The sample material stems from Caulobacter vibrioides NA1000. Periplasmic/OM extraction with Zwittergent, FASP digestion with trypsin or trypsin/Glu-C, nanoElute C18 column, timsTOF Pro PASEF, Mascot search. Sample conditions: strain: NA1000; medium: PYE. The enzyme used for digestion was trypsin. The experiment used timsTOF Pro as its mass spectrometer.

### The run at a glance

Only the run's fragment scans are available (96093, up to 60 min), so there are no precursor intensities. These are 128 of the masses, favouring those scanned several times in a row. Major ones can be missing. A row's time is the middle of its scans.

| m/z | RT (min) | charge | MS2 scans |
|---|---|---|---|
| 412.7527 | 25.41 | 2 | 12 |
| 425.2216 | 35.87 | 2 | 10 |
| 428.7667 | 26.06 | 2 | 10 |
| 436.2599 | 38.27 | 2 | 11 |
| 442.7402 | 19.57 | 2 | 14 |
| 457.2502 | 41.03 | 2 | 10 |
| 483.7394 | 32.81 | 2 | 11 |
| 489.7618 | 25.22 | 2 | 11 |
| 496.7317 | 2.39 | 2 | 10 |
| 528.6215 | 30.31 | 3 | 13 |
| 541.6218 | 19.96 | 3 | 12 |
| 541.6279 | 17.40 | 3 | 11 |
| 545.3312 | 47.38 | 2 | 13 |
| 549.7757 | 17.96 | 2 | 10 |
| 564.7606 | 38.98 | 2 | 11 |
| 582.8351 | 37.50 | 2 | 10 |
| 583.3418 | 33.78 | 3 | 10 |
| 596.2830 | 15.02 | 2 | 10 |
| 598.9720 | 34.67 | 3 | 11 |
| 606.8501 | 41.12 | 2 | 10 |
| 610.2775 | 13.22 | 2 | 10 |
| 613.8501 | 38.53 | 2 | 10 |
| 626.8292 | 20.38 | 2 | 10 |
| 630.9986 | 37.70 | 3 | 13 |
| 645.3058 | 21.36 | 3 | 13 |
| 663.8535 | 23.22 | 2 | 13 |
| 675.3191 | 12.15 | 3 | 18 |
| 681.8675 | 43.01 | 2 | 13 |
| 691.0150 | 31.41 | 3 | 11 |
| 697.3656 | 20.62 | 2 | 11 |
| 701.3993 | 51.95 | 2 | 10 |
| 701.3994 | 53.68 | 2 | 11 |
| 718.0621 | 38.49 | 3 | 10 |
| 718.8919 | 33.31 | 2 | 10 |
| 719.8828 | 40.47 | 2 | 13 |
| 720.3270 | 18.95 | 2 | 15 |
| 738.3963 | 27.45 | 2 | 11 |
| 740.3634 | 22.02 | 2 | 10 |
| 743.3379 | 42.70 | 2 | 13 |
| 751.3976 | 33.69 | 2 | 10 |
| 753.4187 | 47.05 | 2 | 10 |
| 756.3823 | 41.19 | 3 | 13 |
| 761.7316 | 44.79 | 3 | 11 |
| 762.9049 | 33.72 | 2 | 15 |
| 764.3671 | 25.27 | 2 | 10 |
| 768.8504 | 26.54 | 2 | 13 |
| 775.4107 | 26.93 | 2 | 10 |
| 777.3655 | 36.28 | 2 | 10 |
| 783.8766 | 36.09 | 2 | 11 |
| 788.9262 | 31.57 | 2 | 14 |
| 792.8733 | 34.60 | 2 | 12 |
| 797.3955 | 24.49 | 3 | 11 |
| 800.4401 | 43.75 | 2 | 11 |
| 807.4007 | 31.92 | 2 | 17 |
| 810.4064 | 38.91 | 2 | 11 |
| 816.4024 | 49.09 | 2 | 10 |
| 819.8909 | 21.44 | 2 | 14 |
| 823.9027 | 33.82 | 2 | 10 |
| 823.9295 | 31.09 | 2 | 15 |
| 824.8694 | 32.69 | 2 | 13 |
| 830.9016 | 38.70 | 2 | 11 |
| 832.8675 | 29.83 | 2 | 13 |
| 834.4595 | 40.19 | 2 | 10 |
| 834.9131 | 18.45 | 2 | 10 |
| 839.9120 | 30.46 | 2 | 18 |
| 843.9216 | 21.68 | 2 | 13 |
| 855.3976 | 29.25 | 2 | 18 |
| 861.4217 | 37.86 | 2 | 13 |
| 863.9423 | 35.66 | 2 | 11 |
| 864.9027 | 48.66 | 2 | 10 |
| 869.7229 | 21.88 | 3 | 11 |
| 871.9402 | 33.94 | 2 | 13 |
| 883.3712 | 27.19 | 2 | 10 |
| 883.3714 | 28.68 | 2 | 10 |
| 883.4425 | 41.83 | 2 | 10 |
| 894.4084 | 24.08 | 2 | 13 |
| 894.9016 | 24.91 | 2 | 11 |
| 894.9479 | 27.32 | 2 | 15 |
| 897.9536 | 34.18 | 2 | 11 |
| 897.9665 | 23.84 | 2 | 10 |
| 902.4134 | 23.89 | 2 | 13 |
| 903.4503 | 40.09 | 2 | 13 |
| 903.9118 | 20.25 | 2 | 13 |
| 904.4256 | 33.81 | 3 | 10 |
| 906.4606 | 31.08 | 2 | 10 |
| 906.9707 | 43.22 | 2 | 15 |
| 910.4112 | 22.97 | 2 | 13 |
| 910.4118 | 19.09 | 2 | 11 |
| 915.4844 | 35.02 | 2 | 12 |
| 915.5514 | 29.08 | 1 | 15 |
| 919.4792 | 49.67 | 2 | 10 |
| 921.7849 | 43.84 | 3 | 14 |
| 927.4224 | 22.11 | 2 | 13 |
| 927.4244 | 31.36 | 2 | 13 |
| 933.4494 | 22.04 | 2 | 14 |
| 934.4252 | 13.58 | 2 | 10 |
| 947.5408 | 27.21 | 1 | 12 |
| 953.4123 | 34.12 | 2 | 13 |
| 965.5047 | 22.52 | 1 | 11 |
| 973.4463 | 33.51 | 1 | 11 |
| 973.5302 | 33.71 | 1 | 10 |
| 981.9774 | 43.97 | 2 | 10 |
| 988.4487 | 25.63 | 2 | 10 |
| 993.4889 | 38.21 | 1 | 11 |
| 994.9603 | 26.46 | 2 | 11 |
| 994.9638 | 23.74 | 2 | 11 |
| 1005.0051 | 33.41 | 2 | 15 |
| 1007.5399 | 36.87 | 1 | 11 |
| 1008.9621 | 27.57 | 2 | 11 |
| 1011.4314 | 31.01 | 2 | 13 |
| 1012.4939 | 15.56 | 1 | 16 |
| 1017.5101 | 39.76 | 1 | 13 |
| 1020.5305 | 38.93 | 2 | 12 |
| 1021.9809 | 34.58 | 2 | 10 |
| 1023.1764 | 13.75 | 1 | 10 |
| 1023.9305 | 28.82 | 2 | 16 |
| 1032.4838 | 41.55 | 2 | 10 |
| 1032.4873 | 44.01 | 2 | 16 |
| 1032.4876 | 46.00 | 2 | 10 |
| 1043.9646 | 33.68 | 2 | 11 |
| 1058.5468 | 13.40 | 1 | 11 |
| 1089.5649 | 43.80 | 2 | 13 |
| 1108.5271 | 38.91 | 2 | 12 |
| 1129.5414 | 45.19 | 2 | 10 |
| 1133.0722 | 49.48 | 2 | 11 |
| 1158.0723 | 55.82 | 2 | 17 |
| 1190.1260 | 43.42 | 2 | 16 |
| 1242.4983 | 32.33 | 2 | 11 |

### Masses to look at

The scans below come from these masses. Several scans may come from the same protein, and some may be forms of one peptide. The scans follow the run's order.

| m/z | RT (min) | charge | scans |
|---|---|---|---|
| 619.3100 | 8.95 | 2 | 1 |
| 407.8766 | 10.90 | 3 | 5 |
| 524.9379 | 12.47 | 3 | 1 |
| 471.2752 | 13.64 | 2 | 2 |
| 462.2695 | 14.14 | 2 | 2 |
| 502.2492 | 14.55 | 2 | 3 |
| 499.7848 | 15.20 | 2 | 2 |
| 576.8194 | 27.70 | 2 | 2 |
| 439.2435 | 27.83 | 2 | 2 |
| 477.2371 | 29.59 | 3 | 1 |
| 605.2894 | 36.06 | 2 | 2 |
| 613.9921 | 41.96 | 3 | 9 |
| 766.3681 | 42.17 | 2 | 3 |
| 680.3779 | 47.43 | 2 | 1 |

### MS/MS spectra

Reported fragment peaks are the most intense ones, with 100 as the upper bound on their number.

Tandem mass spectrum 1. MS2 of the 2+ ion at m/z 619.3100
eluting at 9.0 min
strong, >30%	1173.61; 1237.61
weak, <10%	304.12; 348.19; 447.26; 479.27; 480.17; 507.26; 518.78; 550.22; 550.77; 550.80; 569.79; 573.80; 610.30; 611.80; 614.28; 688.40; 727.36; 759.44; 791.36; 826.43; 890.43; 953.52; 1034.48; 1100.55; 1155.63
Peaks accounted for:
| m/z | ion |
|---|---|
| 348.19 | y4 |
| 447.26 | y5 |
| 518.78 | y12-CH4SO^2 |
| 550.22 | b5 |
| 550.77 | y12^2 |
| 610.30 | prec-H2O^2 |
| 614.28 | b7-CH4SO |
| 688.40 | y8 |
| 727.36 | b8-CH4SO |
| 759.44 | y9 |
| 791.36 | b8 |
| 826.43 | b9-CH4SO |
| 890.43 | b9 |
| 953.52 | y11 |
| 1034.48 | b11 |
| 1100.55 | y12 |
| 1237.61 | prec |
First choice: HM(ox)GHAGAIVSGGK
Confidence: confident
Next best: n/a

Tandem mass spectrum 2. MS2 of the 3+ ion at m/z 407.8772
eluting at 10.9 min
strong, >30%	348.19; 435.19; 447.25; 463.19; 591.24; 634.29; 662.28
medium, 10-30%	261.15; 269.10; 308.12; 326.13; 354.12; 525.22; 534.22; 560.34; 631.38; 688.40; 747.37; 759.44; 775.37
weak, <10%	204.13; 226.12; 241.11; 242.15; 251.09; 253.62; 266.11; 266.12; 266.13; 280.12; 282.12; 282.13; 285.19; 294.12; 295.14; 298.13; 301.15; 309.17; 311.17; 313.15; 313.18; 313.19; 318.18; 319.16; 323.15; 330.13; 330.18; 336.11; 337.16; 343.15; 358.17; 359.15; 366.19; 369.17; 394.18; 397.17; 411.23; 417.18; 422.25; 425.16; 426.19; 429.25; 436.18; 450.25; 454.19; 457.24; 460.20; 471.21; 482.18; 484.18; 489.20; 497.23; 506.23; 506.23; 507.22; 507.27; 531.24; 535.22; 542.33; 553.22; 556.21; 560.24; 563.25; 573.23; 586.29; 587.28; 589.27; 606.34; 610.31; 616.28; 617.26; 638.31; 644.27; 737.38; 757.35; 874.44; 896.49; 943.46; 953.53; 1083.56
Relative to scan 1, the neutral mass is about 16.00 Da lighter. Recurring here: scan 1's y4, y5, y8 and y9. Moved by the same mass: scan 1's b5 to 534.22, b8 to 775.37, b9 to 874.44.
Peaks accounted for:
| m/z | ion |
|---|---|
| 204.13 | y2 |
| 241.11 | a2 |
| 242.15 | int(GAI) |
| 251.09 | b2-H2O |
| 261.15 | y3 |
| 266.12 | int(GHA) |
| 269.10 | b2 |
| 298.13 | a3 |
| 301.15 | int(VSGG) |
| 308.12 | b3-H2O |
| 313.19 | int(AGAI) |
| 323.15 | int(GHAG) |
| 326.13 | b3 |
| 330.18 | y4-H2O |
| 337.16 | int(HAGA) |
| 348.19 | y4 |
| 397.17 | int(MGHA) |
| 429.25 | y5-H2O |
| 435.19 | a4 |
| 447.25 | y5 |
| 463.19 | b4 |
| 506.23 | a5 |
| 534.22 | b5 |
| 542.33 | y6-H2O |
| 560.34 | y6 |
| 563.25 | a6 |
| 573.23 | b6-H2O |
| 591.24 | b6 |
| 631.38 | y7 |
| 634.29 | a7 |
| 644.27 | b7-H2O |
| 662.28 | b7 |
| 688.40 | y8 |
| 747.37 | a8 |
| 757.35 | b8-H2O |
| 759.44 | y9 |
| 775.37 | b8 |
| 874.44 | b9 |
| 896.49 | y10 |
| 943.46 | b10-H2O |
First choice: HMGHAGAIVSGGK
Confidence: confident
Next best: n/a

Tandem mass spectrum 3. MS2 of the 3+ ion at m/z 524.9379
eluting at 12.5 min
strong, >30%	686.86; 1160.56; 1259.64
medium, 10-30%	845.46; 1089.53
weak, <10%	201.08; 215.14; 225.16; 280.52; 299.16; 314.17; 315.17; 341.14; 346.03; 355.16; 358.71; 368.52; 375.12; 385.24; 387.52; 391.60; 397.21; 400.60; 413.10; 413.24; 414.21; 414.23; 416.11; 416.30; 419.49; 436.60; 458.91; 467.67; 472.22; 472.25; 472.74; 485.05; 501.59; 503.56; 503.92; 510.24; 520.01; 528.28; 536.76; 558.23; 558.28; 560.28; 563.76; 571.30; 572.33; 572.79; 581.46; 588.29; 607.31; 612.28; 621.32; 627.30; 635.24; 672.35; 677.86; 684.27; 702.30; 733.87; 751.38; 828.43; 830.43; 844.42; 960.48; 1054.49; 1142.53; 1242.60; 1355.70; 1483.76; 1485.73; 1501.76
Peaks accounted for:
| m/z | ion |
|---|---|
| 314.17 | b3 |
| 358.71 | y6^2 |
| 385.24 | a4 |
| 413.24 | b4 |
| 414.23 | y7-H2O^2 |
| 536.76 | y9-NH3^2 |
| 571.30 | y5-NH3 |
| 621.32 | y11-H2O^2 |
| 677.86 | y12-H2O^2 |
| 686.86 | y12^2 |
| 751.38 | y13^2 |
| 828.43 | y7-NH3 |
| 845.46 | y7 |
| 960.48 | y8 |
| 1089.53 | y9 |
| 1160.56 | y10 |
| 1259.64 | y11 |
| 1355.70 | y12-NH3 |
| 1483.76 | y13-H2O |
| 1501.76 | y13 |
First choice: AEIVAEDEKEAGRR
Confidence: confident
Next best: n/a

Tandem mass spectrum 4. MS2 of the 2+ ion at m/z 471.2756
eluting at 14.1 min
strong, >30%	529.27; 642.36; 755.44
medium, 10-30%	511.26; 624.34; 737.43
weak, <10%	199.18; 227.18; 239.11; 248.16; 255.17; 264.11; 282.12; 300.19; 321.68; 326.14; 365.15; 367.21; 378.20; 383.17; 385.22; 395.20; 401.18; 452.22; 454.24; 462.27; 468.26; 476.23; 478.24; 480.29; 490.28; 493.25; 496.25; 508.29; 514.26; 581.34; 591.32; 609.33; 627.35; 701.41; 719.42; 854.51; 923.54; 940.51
Peaks accounted for:
| m/z | ion |
|---|---|
| 199.18 | int(LI-CO) |
| 227.18 | int(LI) |
| 239.11 | int(HT) |
| 248.16 | y2 |
| 264.11 | int(GSH-H2O) |
| 282.12 | int(GSH) |
| 300.19 | b3 |
| 321.68 | y6^2 |
| 326.14 | int(SHT) |
| 367.21 | y3-H2O |
| 383.17 | int(GSHT) |
| 385.22 | y3 |
| 395.20 | int(IGSH) |
| 454.24 | y4-H2O |
| 462.27 | prec-H2O^2 |
| 511.26 | y5-H2O |
| 529.27 | y5 |
| 624.34 | y6-H2O |
| 642.36 | y6 |
| 737.43 | y7-H2O |
| 755.44 | y7 |
| 854.51 | y8 |
First choice: SVLIGSHTK
Confidence: confident
Next best: n/a

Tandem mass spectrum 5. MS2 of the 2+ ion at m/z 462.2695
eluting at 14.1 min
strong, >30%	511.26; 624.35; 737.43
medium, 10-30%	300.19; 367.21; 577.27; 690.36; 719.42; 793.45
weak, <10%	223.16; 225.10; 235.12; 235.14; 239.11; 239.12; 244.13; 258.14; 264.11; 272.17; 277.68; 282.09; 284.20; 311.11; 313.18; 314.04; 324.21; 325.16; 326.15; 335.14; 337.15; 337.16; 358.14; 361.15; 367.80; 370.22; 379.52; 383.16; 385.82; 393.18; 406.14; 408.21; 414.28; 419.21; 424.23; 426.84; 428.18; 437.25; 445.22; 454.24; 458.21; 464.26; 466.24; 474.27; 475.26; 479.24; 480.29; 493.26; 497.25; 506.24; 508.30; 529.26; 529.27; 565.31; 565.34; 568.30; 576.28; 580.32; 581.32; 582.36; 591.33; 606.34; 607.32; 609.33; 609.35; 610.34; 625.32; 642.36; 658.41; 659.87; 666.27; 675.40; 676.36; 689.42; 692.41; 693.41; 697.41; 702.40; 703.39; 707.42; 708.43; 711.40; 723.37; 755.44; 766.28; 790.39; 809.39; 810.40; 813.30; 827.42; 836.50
Peaks accounted for: none made
First choice: unknown

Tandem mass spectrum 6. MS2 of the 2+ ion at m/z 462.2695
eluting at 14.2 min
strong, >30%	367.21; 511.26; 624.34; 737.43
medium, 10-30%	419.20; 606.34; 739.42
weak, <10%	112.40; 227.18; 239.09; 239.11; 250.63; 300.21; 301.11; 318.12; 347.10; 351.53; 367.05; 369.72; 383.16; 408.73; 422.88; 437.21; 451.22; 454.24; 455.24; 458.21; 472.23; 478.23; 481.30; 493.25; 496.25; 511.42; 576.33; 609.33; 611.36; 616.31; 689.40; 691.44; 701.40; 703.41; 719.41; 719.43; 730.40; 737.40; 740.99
Peaks accounted for:
| m/z | ion |
|---|---|
| 227.18 | int(LI) |
| 367.21 | y3 |
| 437.21 | y4-NH3 |
| 454.24 | y4 |
| 493.25 | y5-H2O |
| 511.26 | y5 |
| 606.34 | y6-H2O |
| 624.34 | y6 |
| 719.43 | y7-H2O |
| 737.43 | y7 |
First choice: SVLIGSHT(-h2o)K
Confidence: unlikely
Next best: n/a

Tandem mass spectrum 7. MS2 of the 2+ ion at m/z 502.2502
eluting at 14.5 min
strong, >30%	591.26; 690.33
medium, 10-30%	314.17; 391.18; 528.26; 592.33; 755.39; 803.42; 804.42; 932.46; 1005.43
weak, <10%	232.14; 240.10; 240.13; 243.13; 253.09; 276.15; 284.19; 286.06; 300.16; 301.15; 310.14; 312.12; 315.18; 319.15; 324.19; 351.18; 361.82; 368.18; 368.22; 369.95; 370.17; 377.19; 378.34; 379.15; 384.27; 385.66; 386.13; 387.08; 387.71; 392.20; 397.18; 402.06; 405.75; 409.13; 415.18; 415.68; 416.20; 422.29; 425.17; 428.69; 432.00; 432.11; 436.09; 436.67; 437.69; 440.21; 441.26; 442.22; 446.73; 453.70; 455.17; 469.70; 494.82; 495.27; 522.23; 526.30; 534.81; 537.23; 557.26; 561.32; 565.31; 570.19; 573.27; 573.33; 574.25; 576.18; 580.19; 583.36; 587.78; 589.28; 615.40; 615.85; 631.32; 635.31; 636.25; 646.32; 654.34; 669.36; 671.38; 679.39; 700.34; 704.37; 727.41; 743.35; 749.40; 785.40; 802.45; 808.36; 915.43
Relative to scan 3, the neutral mass is about 569.31 Da lighter. Recurring here: scan 3's b3. Moved by the same mass: scan 3's y7 to 276.15 (y2 here), y8 to 391.18 (y3 here), y10 to 591.26 (y5 here), y11 to 690.33 (y6 here), y13 to 932.46 (y8 here).
Peaks accounted for:
| m/z | ion |
|---|---|
| 276.15 | y2 |
| 300.16 | int(VAE) |
| 314.17 | b3 |
| 391.18 | y3 |
| 591.26 | y5 |
| 690.33 | y6 |
| 785.40 | y7-H2O |
| 803.42 | y7 |
| 915.43 | y8-NH3 |
| 932.46 | y8 |
First choice: AEIVAEDEK
Confidence: confident
Next best: n/a

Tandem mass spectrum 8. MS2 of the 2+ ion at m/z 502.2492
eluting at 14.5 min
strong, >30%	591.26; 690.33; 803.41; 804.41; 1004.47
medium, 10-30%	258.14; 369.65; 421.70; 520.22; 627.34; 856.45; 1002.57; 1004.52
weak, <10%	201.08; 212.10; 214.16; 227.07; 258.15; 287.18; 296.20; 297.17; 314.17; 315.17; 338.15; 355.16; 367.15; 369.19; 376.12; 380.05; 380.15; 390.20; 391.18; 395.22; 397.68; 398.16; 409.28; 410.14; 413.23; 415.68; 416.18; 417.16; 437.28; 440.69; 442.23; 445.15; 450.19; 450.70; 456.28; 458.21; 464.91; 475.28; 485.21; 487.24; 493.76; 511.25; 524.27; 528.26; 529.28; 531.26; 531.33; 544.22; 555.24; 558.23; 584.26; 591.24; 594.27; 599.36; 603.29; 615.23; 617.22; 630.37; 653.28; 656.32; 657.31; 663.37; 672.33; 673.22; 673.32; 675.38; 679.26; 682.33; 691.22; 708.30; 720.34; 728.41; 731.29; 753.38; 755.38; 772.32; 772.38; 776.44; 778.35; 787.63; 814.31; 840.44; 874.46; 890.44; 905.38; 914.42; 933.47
The same precursor as scan 7 and at about the same time. Shared peaks include scan 7's b3, y3, y5, y6 and y7.
Peaks accounted for:
| m/z | ion |
|---|---|
| 258.14 | y2-H2O |
| 314.17 | b3 |
| 391.18 | y3 |
| 413.23 | b4 |
| 458.21 | y8-NH3^2 |
| 520.22 | y4 |
| 591.26 | y5 |
| 672.33 | y6-H2O |
| 690.33 | y6 |
| 803.41 | y7 |
First choice: AEIVAEDEK
Confidence: confident
Next best: n/a

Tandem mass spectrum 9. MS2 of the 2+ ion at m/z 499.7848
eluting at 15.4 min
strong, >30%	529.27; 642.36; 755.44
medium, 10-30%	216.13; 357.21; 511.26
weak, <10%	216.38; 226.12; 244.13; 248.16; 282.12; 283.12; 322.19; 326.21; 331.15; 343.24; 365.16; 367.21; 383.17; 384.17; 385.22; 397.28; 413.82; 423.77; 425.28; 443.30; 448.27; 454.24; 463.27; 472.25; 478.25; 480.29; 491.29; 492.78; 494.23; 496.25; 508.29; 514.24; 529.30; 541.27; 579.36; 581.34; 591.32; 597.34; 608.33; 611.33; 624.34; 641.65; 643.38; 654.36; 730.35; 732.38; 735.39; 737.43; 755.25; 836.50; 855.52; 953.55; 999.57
Relative to scan 4, the neutral mass is about 57.02 Da heavier. Shared peaks include scan 4's y2, y3, y5, y6 and y7. Moved by the same mass: that scan's b3 to 357.21.
Peaks accounted for:
| m/z | ion |
|---|---|
| 216.13 | a2 |
| 226.12 | b2-H2O |
| 244.13 | b2 |
| 248.16 | y2 |
| 282.12 | int(GSH) |
| 357.21 | b3 |
| 367.21 | y3-H2O |
| 383.17 | int(GSHT) |
| 385.22 | y3 |
| 454.24 | y4-H2O |
| 472.25 | y4 |
| 511.26 | y5-H2O |
| 529.27 | y5 |
| 624.34 | y6-H2O |
| 642.36 | y6 |
| 737.43 | y7-H2O |
| 755.44 | y7 |
| 836.50 | y8-H2O |
First choice: (cam)-SVLIGSHTK
Confidence: likely
Next best: n/a

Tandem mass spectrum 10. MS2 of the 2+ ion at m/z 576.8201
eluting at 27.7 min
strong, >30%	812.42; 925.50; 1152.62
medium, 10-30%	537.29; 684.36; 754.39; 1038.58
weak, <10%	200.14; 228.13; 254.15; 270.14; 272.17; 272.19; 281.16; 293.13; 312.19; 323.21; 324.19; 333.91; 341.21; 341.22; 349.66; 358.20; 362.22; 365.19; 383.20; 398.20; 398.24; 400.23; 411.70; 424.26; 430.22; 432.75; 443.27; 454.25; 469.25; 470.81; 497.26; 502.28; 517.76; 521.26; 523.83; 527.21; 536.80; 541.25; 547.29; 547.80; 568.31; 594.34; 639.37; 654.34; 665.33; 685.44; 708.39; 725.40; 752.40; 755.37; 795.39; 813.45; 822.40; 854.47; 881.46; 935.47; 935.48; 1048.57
Peaks accounted for:
| m/z | ion |
|---|---|
| 200.14 | a2 |
| 228.13 | b2 |
| 272.17 | y2 |
| 323.21 | b3-H2O |
| 324.19 | b3-NH3 |
| 341.22 | b3 |
| 383.20 | y3-NH3 |
| 398.20 | y7-NH3^2 |
| 398.24 | b4 |
| 400.23 | y3 |
| 537.29 | y4 |
| 568.31 | prec-NH3^2 |
| 684.36 | y5 |
| 795.39 | y7-NH3 |
| 812.42 | y7 |
| 881.46 | b8 |
| 925.50 | y8 |
| 1038.58 | y9 |
| 1152.62 | prec |
First choice: NLIGAFHQPR
Confidence: confident
Next best: n/a

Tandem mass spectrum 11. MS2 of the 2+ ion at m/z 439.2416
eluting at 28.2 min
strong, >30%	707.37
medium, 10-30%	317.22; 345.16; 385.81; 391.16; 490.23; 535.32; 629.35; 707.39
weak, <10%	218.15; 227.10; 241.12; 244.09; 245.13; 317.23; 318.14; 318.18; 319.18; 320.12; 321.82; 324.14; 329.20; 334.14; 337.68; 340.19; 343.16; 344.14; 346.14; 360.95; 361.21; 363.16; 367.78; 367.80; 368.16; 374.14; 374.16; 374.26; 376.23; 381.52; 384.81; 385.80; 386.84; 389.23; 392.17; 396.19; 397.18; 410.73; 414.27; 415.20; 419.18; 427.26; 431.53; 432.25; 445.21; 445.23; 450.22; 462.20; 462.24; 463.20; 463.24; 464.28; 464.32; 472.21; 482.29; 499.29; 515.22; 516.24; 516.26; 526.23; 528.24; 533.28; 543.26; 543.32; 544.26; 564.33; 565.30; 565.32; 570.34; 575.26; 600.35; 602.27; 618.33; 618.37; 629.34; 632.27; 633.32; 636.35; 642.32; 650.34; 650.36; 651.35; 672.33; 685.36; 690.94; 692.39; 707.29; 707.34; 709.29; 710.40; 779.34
Peaks accounted for:
| m/z | ion |
|---|---|
| 218.15 | y2 |
| 317.22 | y3 |
| 318.18 | int(AFV) |
| 343.16 | b4 |
| 391.16 | int(GDAF) |
| 410.73 | y8^2 |
| 464.28 | y4 |
| 535.32 | y5 |
| 633.32 | y6-NH3 |
| 642.32 | b7-H2O |
| 650.36 | y6 |
| 707.37 | y7 |
First choice: GIGDAFVAK
Confidence: confident
Next best: n/a

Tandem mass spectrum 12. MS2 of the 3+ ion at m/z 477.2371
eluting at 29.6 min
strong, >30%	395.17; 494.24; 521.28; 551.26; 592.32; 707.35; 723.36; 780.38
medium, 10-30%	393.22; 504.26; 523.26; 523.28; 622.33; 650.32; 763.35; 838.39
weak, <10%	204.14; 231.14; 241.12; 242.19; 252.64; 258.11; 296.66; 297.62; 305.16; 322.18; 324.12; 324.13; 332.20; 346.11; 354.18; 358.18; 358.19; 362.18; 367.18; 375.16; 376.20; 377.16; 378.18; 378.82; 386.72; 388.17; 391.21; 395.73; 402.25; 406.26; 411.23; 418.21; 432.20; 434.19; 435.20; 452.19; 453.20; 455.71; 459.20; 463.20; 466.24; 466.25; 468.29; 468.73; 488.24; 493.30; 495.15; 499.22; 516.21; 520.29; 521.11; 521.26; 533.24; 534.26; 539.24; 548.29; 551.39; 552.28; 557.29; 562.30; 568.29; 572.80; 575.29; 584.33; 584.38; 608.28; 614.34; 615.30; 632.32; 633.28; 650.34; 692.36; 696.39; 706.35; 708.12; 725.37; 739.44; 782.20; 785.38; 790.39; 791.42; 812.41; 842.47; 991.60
Peaks accounted for:
| m/z | ion |
|---|---|
| 258.11 | int(GEA) |
| 296.66 | y5^2 |
| 305.16 | y2-NH3 |
| 322.18 | y2 |
| 324.13 | b3 |
| 354.18 | b8^2 |
| 362.18 | y6^2 |
| 376.20 | y3-NH3 |
| 377.16 | b4-H2O |
| 388.17 | int(GMAQ) |
| 393.22 | y3 |
| 395.17 | b4 |
| 418.21 | int(AQAF) |
| 466.24 | a5 |
| 494.24 | b5 |
| 504.26 | y4-NH3 |
| 521.28 | y4 |
| 533.24 | b6-H2O |
| 551.26 | b6 |
| 575.29 | y5-NH3 |
| 592.32 | y5 |
| 622.33 | a7 |
| 632.32 | b7-H2O |
| 650.32 | b7 |
| 707.35 | b8 |
| 723.36 | y6 |
| 763.35 | y7-NH3 |
| 780.38 | y7 |
| 838.39 | b9 |
First choice: HGEAVGVGMAQAFR
Confidence: confident
Next best: n/a

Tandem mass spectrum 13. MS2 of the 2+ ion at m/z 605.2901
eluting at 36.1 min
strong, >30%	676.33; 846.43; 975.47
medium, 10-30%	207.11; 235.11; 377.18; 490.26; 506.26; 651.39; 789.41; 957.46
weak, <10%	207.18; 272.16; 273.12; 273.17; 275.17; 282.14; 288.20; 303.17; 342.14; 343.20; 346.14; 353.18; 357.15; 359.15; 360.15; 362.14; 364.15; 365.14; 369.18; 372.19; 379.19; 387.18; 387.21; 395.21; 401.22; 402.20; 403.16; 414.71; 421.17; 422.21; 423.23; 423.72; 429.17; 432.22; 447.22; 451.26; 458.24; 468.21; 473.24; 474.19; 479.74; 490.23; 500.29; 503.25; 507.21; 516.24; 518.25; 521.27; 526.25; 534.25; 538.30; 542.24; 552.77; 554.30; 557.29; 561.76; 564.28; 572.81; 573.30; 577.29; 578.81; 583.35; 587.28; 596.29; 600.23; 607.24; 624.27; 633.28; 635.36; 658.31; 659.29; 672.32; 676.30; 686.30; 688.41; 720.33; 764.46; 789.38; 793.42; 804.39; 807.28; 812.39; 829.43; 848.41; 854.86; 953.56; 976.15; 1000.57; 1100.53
Peaks accounted for:
| m/z | ion |
|---|---|
| 207.11 | a2 |
| 235.11 | b2 |
| 273.12 | y2-NH3 |
| 346.14 | b3-H2O |
| 360.15 | y3-NH3 |
| 364.15 | b3 |
| 377.18 | y3 |
| 395.21 | y7^2 |
| 403.16 | b4-H2O |
| 414.71 | y8-H2O^2 |
| 421.17 | b4 |
| 423.72 | y8^2 |
| 447.22 | int(FEGL) |
| 473.24 | y4-NH3 |
| 479.74 | y9-NH3^2 |
| 490.26 | y4 |
| 506.26 | a5 |
| 516.24 | b5-H2O |
| 534.25 | b5 |
| 552.77 | y10-H2O^2 |
| 561.76 | y10^2 |
| 587.28 | b6-H2O |
| 596.29 | prec-H2O^2 |
| 658.31 | y6-H2O |
| 659.29 | y6-NH3 |
| 676.33 | y6 |
| 720.33 | b7 |
| 789.41 | y7 |
| 846.43 | y8 |
| 957.46 | y9-H2O |
| 975.47 | y9 |
First choice: SFEGLADLSDR
Confidence: confident
Next best: n/a

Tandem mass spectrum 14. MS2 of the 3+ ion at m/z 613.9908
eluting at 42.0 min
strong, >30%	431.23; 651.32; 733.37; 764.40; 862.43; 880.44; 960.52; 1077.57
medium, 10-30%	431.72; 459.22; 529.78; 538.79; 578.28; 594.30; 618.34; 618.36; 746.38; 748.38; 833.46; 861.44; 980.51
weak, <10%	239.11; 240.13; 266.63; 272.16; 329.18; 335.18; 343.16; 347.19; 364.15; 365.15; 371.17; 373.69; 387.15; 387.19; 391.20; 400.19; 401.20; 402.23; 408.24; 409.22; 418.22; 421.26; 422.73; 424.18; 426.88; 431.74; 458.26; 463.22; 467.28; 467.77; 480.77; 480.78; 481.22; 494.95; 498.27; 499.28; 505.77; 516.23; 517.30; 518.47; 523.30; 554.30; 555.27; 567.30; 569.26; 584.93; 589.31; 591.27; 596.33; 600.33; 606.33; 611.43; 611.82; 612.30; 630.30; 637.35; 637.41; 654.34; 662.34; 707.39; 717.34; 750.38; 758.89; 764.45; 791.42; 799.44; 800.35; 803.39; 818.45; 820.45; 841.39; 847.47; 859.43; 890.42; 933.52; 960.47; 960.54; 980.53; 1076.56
Peaks accounted for:
| m/z | ion |
|---|---|
| 239.11 | int(TH) |
| 272.16 | int(TVA) |
| 329.18 | y3-H2O |
| 347.19 | y3 |
| 387.19 | int(DTVA) |
| 401.20 | y4-NH3 |
| 409.22 | int(THIG) |
| 418.22 | y4 |
| 422.73 | b9-NH3^2 |
| 431.23 | b9^2 |
| 431.72 | y8-H2O^2 |
| 459.22 | int(PVFD) |
| 463.22 | int(VFDT) |
| 480.77 | b10^2 |
| 481.22 | b5 |
| 499.28 | y5-H2O |
| 517.30 | y5 |
| 529.78 | y10-H2O^2 |
| 538.79 | y10^2 |
| 554.30 | b11^2 |
| 594.30 | b6 |
| 600.33 | y6-H2O |
| 611.82 | b12^2 |
| 618.34 | y6 |
| 651.32 | b7 |
| 662.34 | b13^2 |
| 733.37 | y7 |
| 746.38 | b8-H2O |
| 764.40 | b8 |
| 799.44 | y15^2 |
| 803.39 | b16-NH3^2 |
| 833.46 | a9 |
| 861.44 | b9 |
| 862.43 | y8-H2O |
| 880.44 | y8 |
| 960.52 | b10 |
| 1076.56 | y10 |
First choice: GGQTHIGLPVFDTVAEAK
Confidence: confident
Next best: n/a

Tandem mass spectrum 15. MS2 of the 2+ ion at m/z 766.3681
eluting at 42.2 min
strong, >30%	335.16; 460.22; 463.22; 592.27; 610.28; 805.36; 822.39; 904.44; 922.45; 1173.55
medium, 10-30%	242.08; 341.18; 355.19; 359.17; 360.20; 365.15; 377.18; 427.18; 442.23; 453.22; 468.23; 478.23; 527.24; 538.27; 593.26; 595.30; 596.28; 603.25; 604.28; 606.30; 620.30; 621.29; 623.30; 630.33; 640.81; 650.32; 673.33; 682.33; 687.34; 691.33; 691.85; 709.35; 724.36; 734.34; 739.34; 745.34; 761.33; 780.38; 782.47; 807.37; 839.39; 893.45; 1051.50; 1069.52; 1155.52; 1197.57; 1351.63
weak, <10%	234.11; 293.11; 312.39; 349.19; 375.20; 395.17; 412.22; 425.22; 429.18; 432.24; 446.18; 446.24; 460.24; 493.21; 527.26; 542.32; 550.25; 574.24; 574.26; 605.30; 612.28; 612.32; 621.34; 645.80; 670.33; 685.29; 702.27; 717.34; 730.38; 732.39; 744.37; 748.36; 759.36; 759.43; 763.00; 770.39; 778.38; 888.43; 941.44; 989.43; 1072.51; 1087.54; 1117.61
Peaks accounted for:
| m/z | ion |
|---|---|
| 234.11 | y2 |
| 335.16 | y3 |
| 341.18 | b4-H2O |
| 375.20 | int(VFQ) |
| 432.24 | a5 |
| 442.23 | b5-H2O |
| 446.18 | y4-NH3 |
| 446.24 | int(AVFQ) |
| 460.24 | b5 |
| 463.22 | y4 |
| 478.23 | int(FQTT) |
| 592.27 | y5-H2O |
| 593.26 | y5-NH3 |
| 605.30 | b6-H2O |
| 610.28 | y5 |
| 623.30 | b6 |
| 709.35 | y6 |
| 734.34 | b7-H2O |
| 780.38 | y7 |
| 805.36 | b8-H2O |
| 904.44 | b9-H2O |
| 922.45 | b9 |
| 1051.50 | b10-H2O |
| 1069.52 | b10 |
| 1072.51 | y9 |
| 1155.52 | y10-H2O |
| 1173.55 | y10 |
| 1197.57 | b11 |
First choice: SGTLTYEAVFQTTN
Confidence: confident
Next best: n/a

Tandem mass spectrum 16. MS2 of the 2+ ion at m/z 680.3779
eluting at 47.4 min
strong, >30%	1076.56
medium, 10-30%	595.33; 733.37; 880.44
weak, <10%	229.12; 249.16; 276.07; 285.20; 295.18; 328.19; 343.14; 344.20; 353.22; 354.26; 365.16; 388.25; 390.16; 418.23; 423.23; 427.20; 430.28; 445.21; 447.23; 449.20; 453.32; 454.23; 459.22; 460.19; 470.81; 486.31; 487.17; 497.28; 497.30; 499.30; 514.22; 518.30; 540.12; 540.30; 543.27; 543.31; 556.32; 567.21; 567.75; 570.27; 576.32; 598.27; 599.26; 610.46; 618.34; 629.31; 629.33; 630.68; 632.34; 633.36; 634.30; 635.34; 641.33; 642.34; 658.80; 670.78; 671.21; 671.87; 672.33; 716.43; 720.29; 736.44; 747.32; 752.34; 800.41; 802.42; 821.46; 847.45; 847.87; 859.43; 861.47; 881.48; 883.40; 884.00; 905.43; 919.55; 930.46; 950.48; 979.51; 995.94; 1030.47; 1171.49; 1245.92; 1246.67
Relative to scan 14, the neutral mass is about 480.21 Da lighter. The peaks in common include scan 14's y4, y6, y7, y8 and y10.
Peaks accounted for:
| m/z | ion |
|---|---|
| 418.23 | y4 |
| 459.22 | int(PVFD) |
| 595.33 | y11^2 |
| 618.34 | y6 |
| 671.87 | prec-NH3^2 |
| 733.37 | y7 |
| 880.44 | y8 |
| 979.51 | y9 |
| 1076.56 | y10 |
| 1246.67 | y12 |
First choice: IGLPVFDTVAEAK
Confidence: confident
Next best: n/a

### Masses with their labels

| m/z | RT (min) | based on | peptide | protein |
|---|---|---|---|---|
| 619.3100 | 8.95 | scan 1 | HM(ox)GHAGAIVSGGK | sucD |
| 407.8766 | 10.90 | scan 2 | HMGHAGAIVSGGK | sucD |
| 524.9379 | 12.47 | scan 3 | AEIVAEDEKEAGRR | aroB |
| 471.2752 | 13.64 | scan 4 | SVLIGSHTK | sucD |
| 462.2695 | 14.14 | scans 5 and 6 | SVLIGSHT(-h2o)K (only a guess) | sucD, if the peptide is right |
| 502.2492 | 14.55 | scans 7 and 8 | AEIVAEDEK | aroB |
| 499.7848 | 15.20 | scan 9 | (cam)-SVLIGSHTK (uncertain) | sucD, if the peptide is right |
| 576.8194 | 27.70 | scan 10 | NLIGAFHQPR | aroB |
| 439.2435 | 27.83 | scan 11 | GIGDAFVAK | aroB |
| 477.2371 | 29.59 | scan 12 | HGEAVGVGMAQAFR | aroB |
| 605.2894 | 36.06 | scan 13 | SFEGLADLSDR | aroB |
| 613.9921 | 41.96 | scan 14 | GGQTHIGLPVFDTVAEAK | sucD |
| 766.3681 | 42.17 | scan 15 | SGTLTYEAVFQTTN | sucD |
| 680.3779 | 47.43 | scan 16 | IGLPVFDTVAEAK | sucD |

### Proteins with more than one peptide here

- Scans 1, 2, 4, 14, 15 and 16: 5 peptides of Succinate--CoA ligase [ADP-forming] subunit alpha (sucD, A0A0H3C3C4). These scans cover residues 2-10, 44-61, 154-167 and 248-260 of its 294 residues. Scans 6 and 9 may belong here too.
- Scans 3, 7, 8, 10, 11, 12 and 13: 6 peptides of 3-dehydroquinate synthase (aroB, B8H332). These scans cover residues 80-90, 155-164, 230-243, 268-281 and 345-353 of its 370 residues.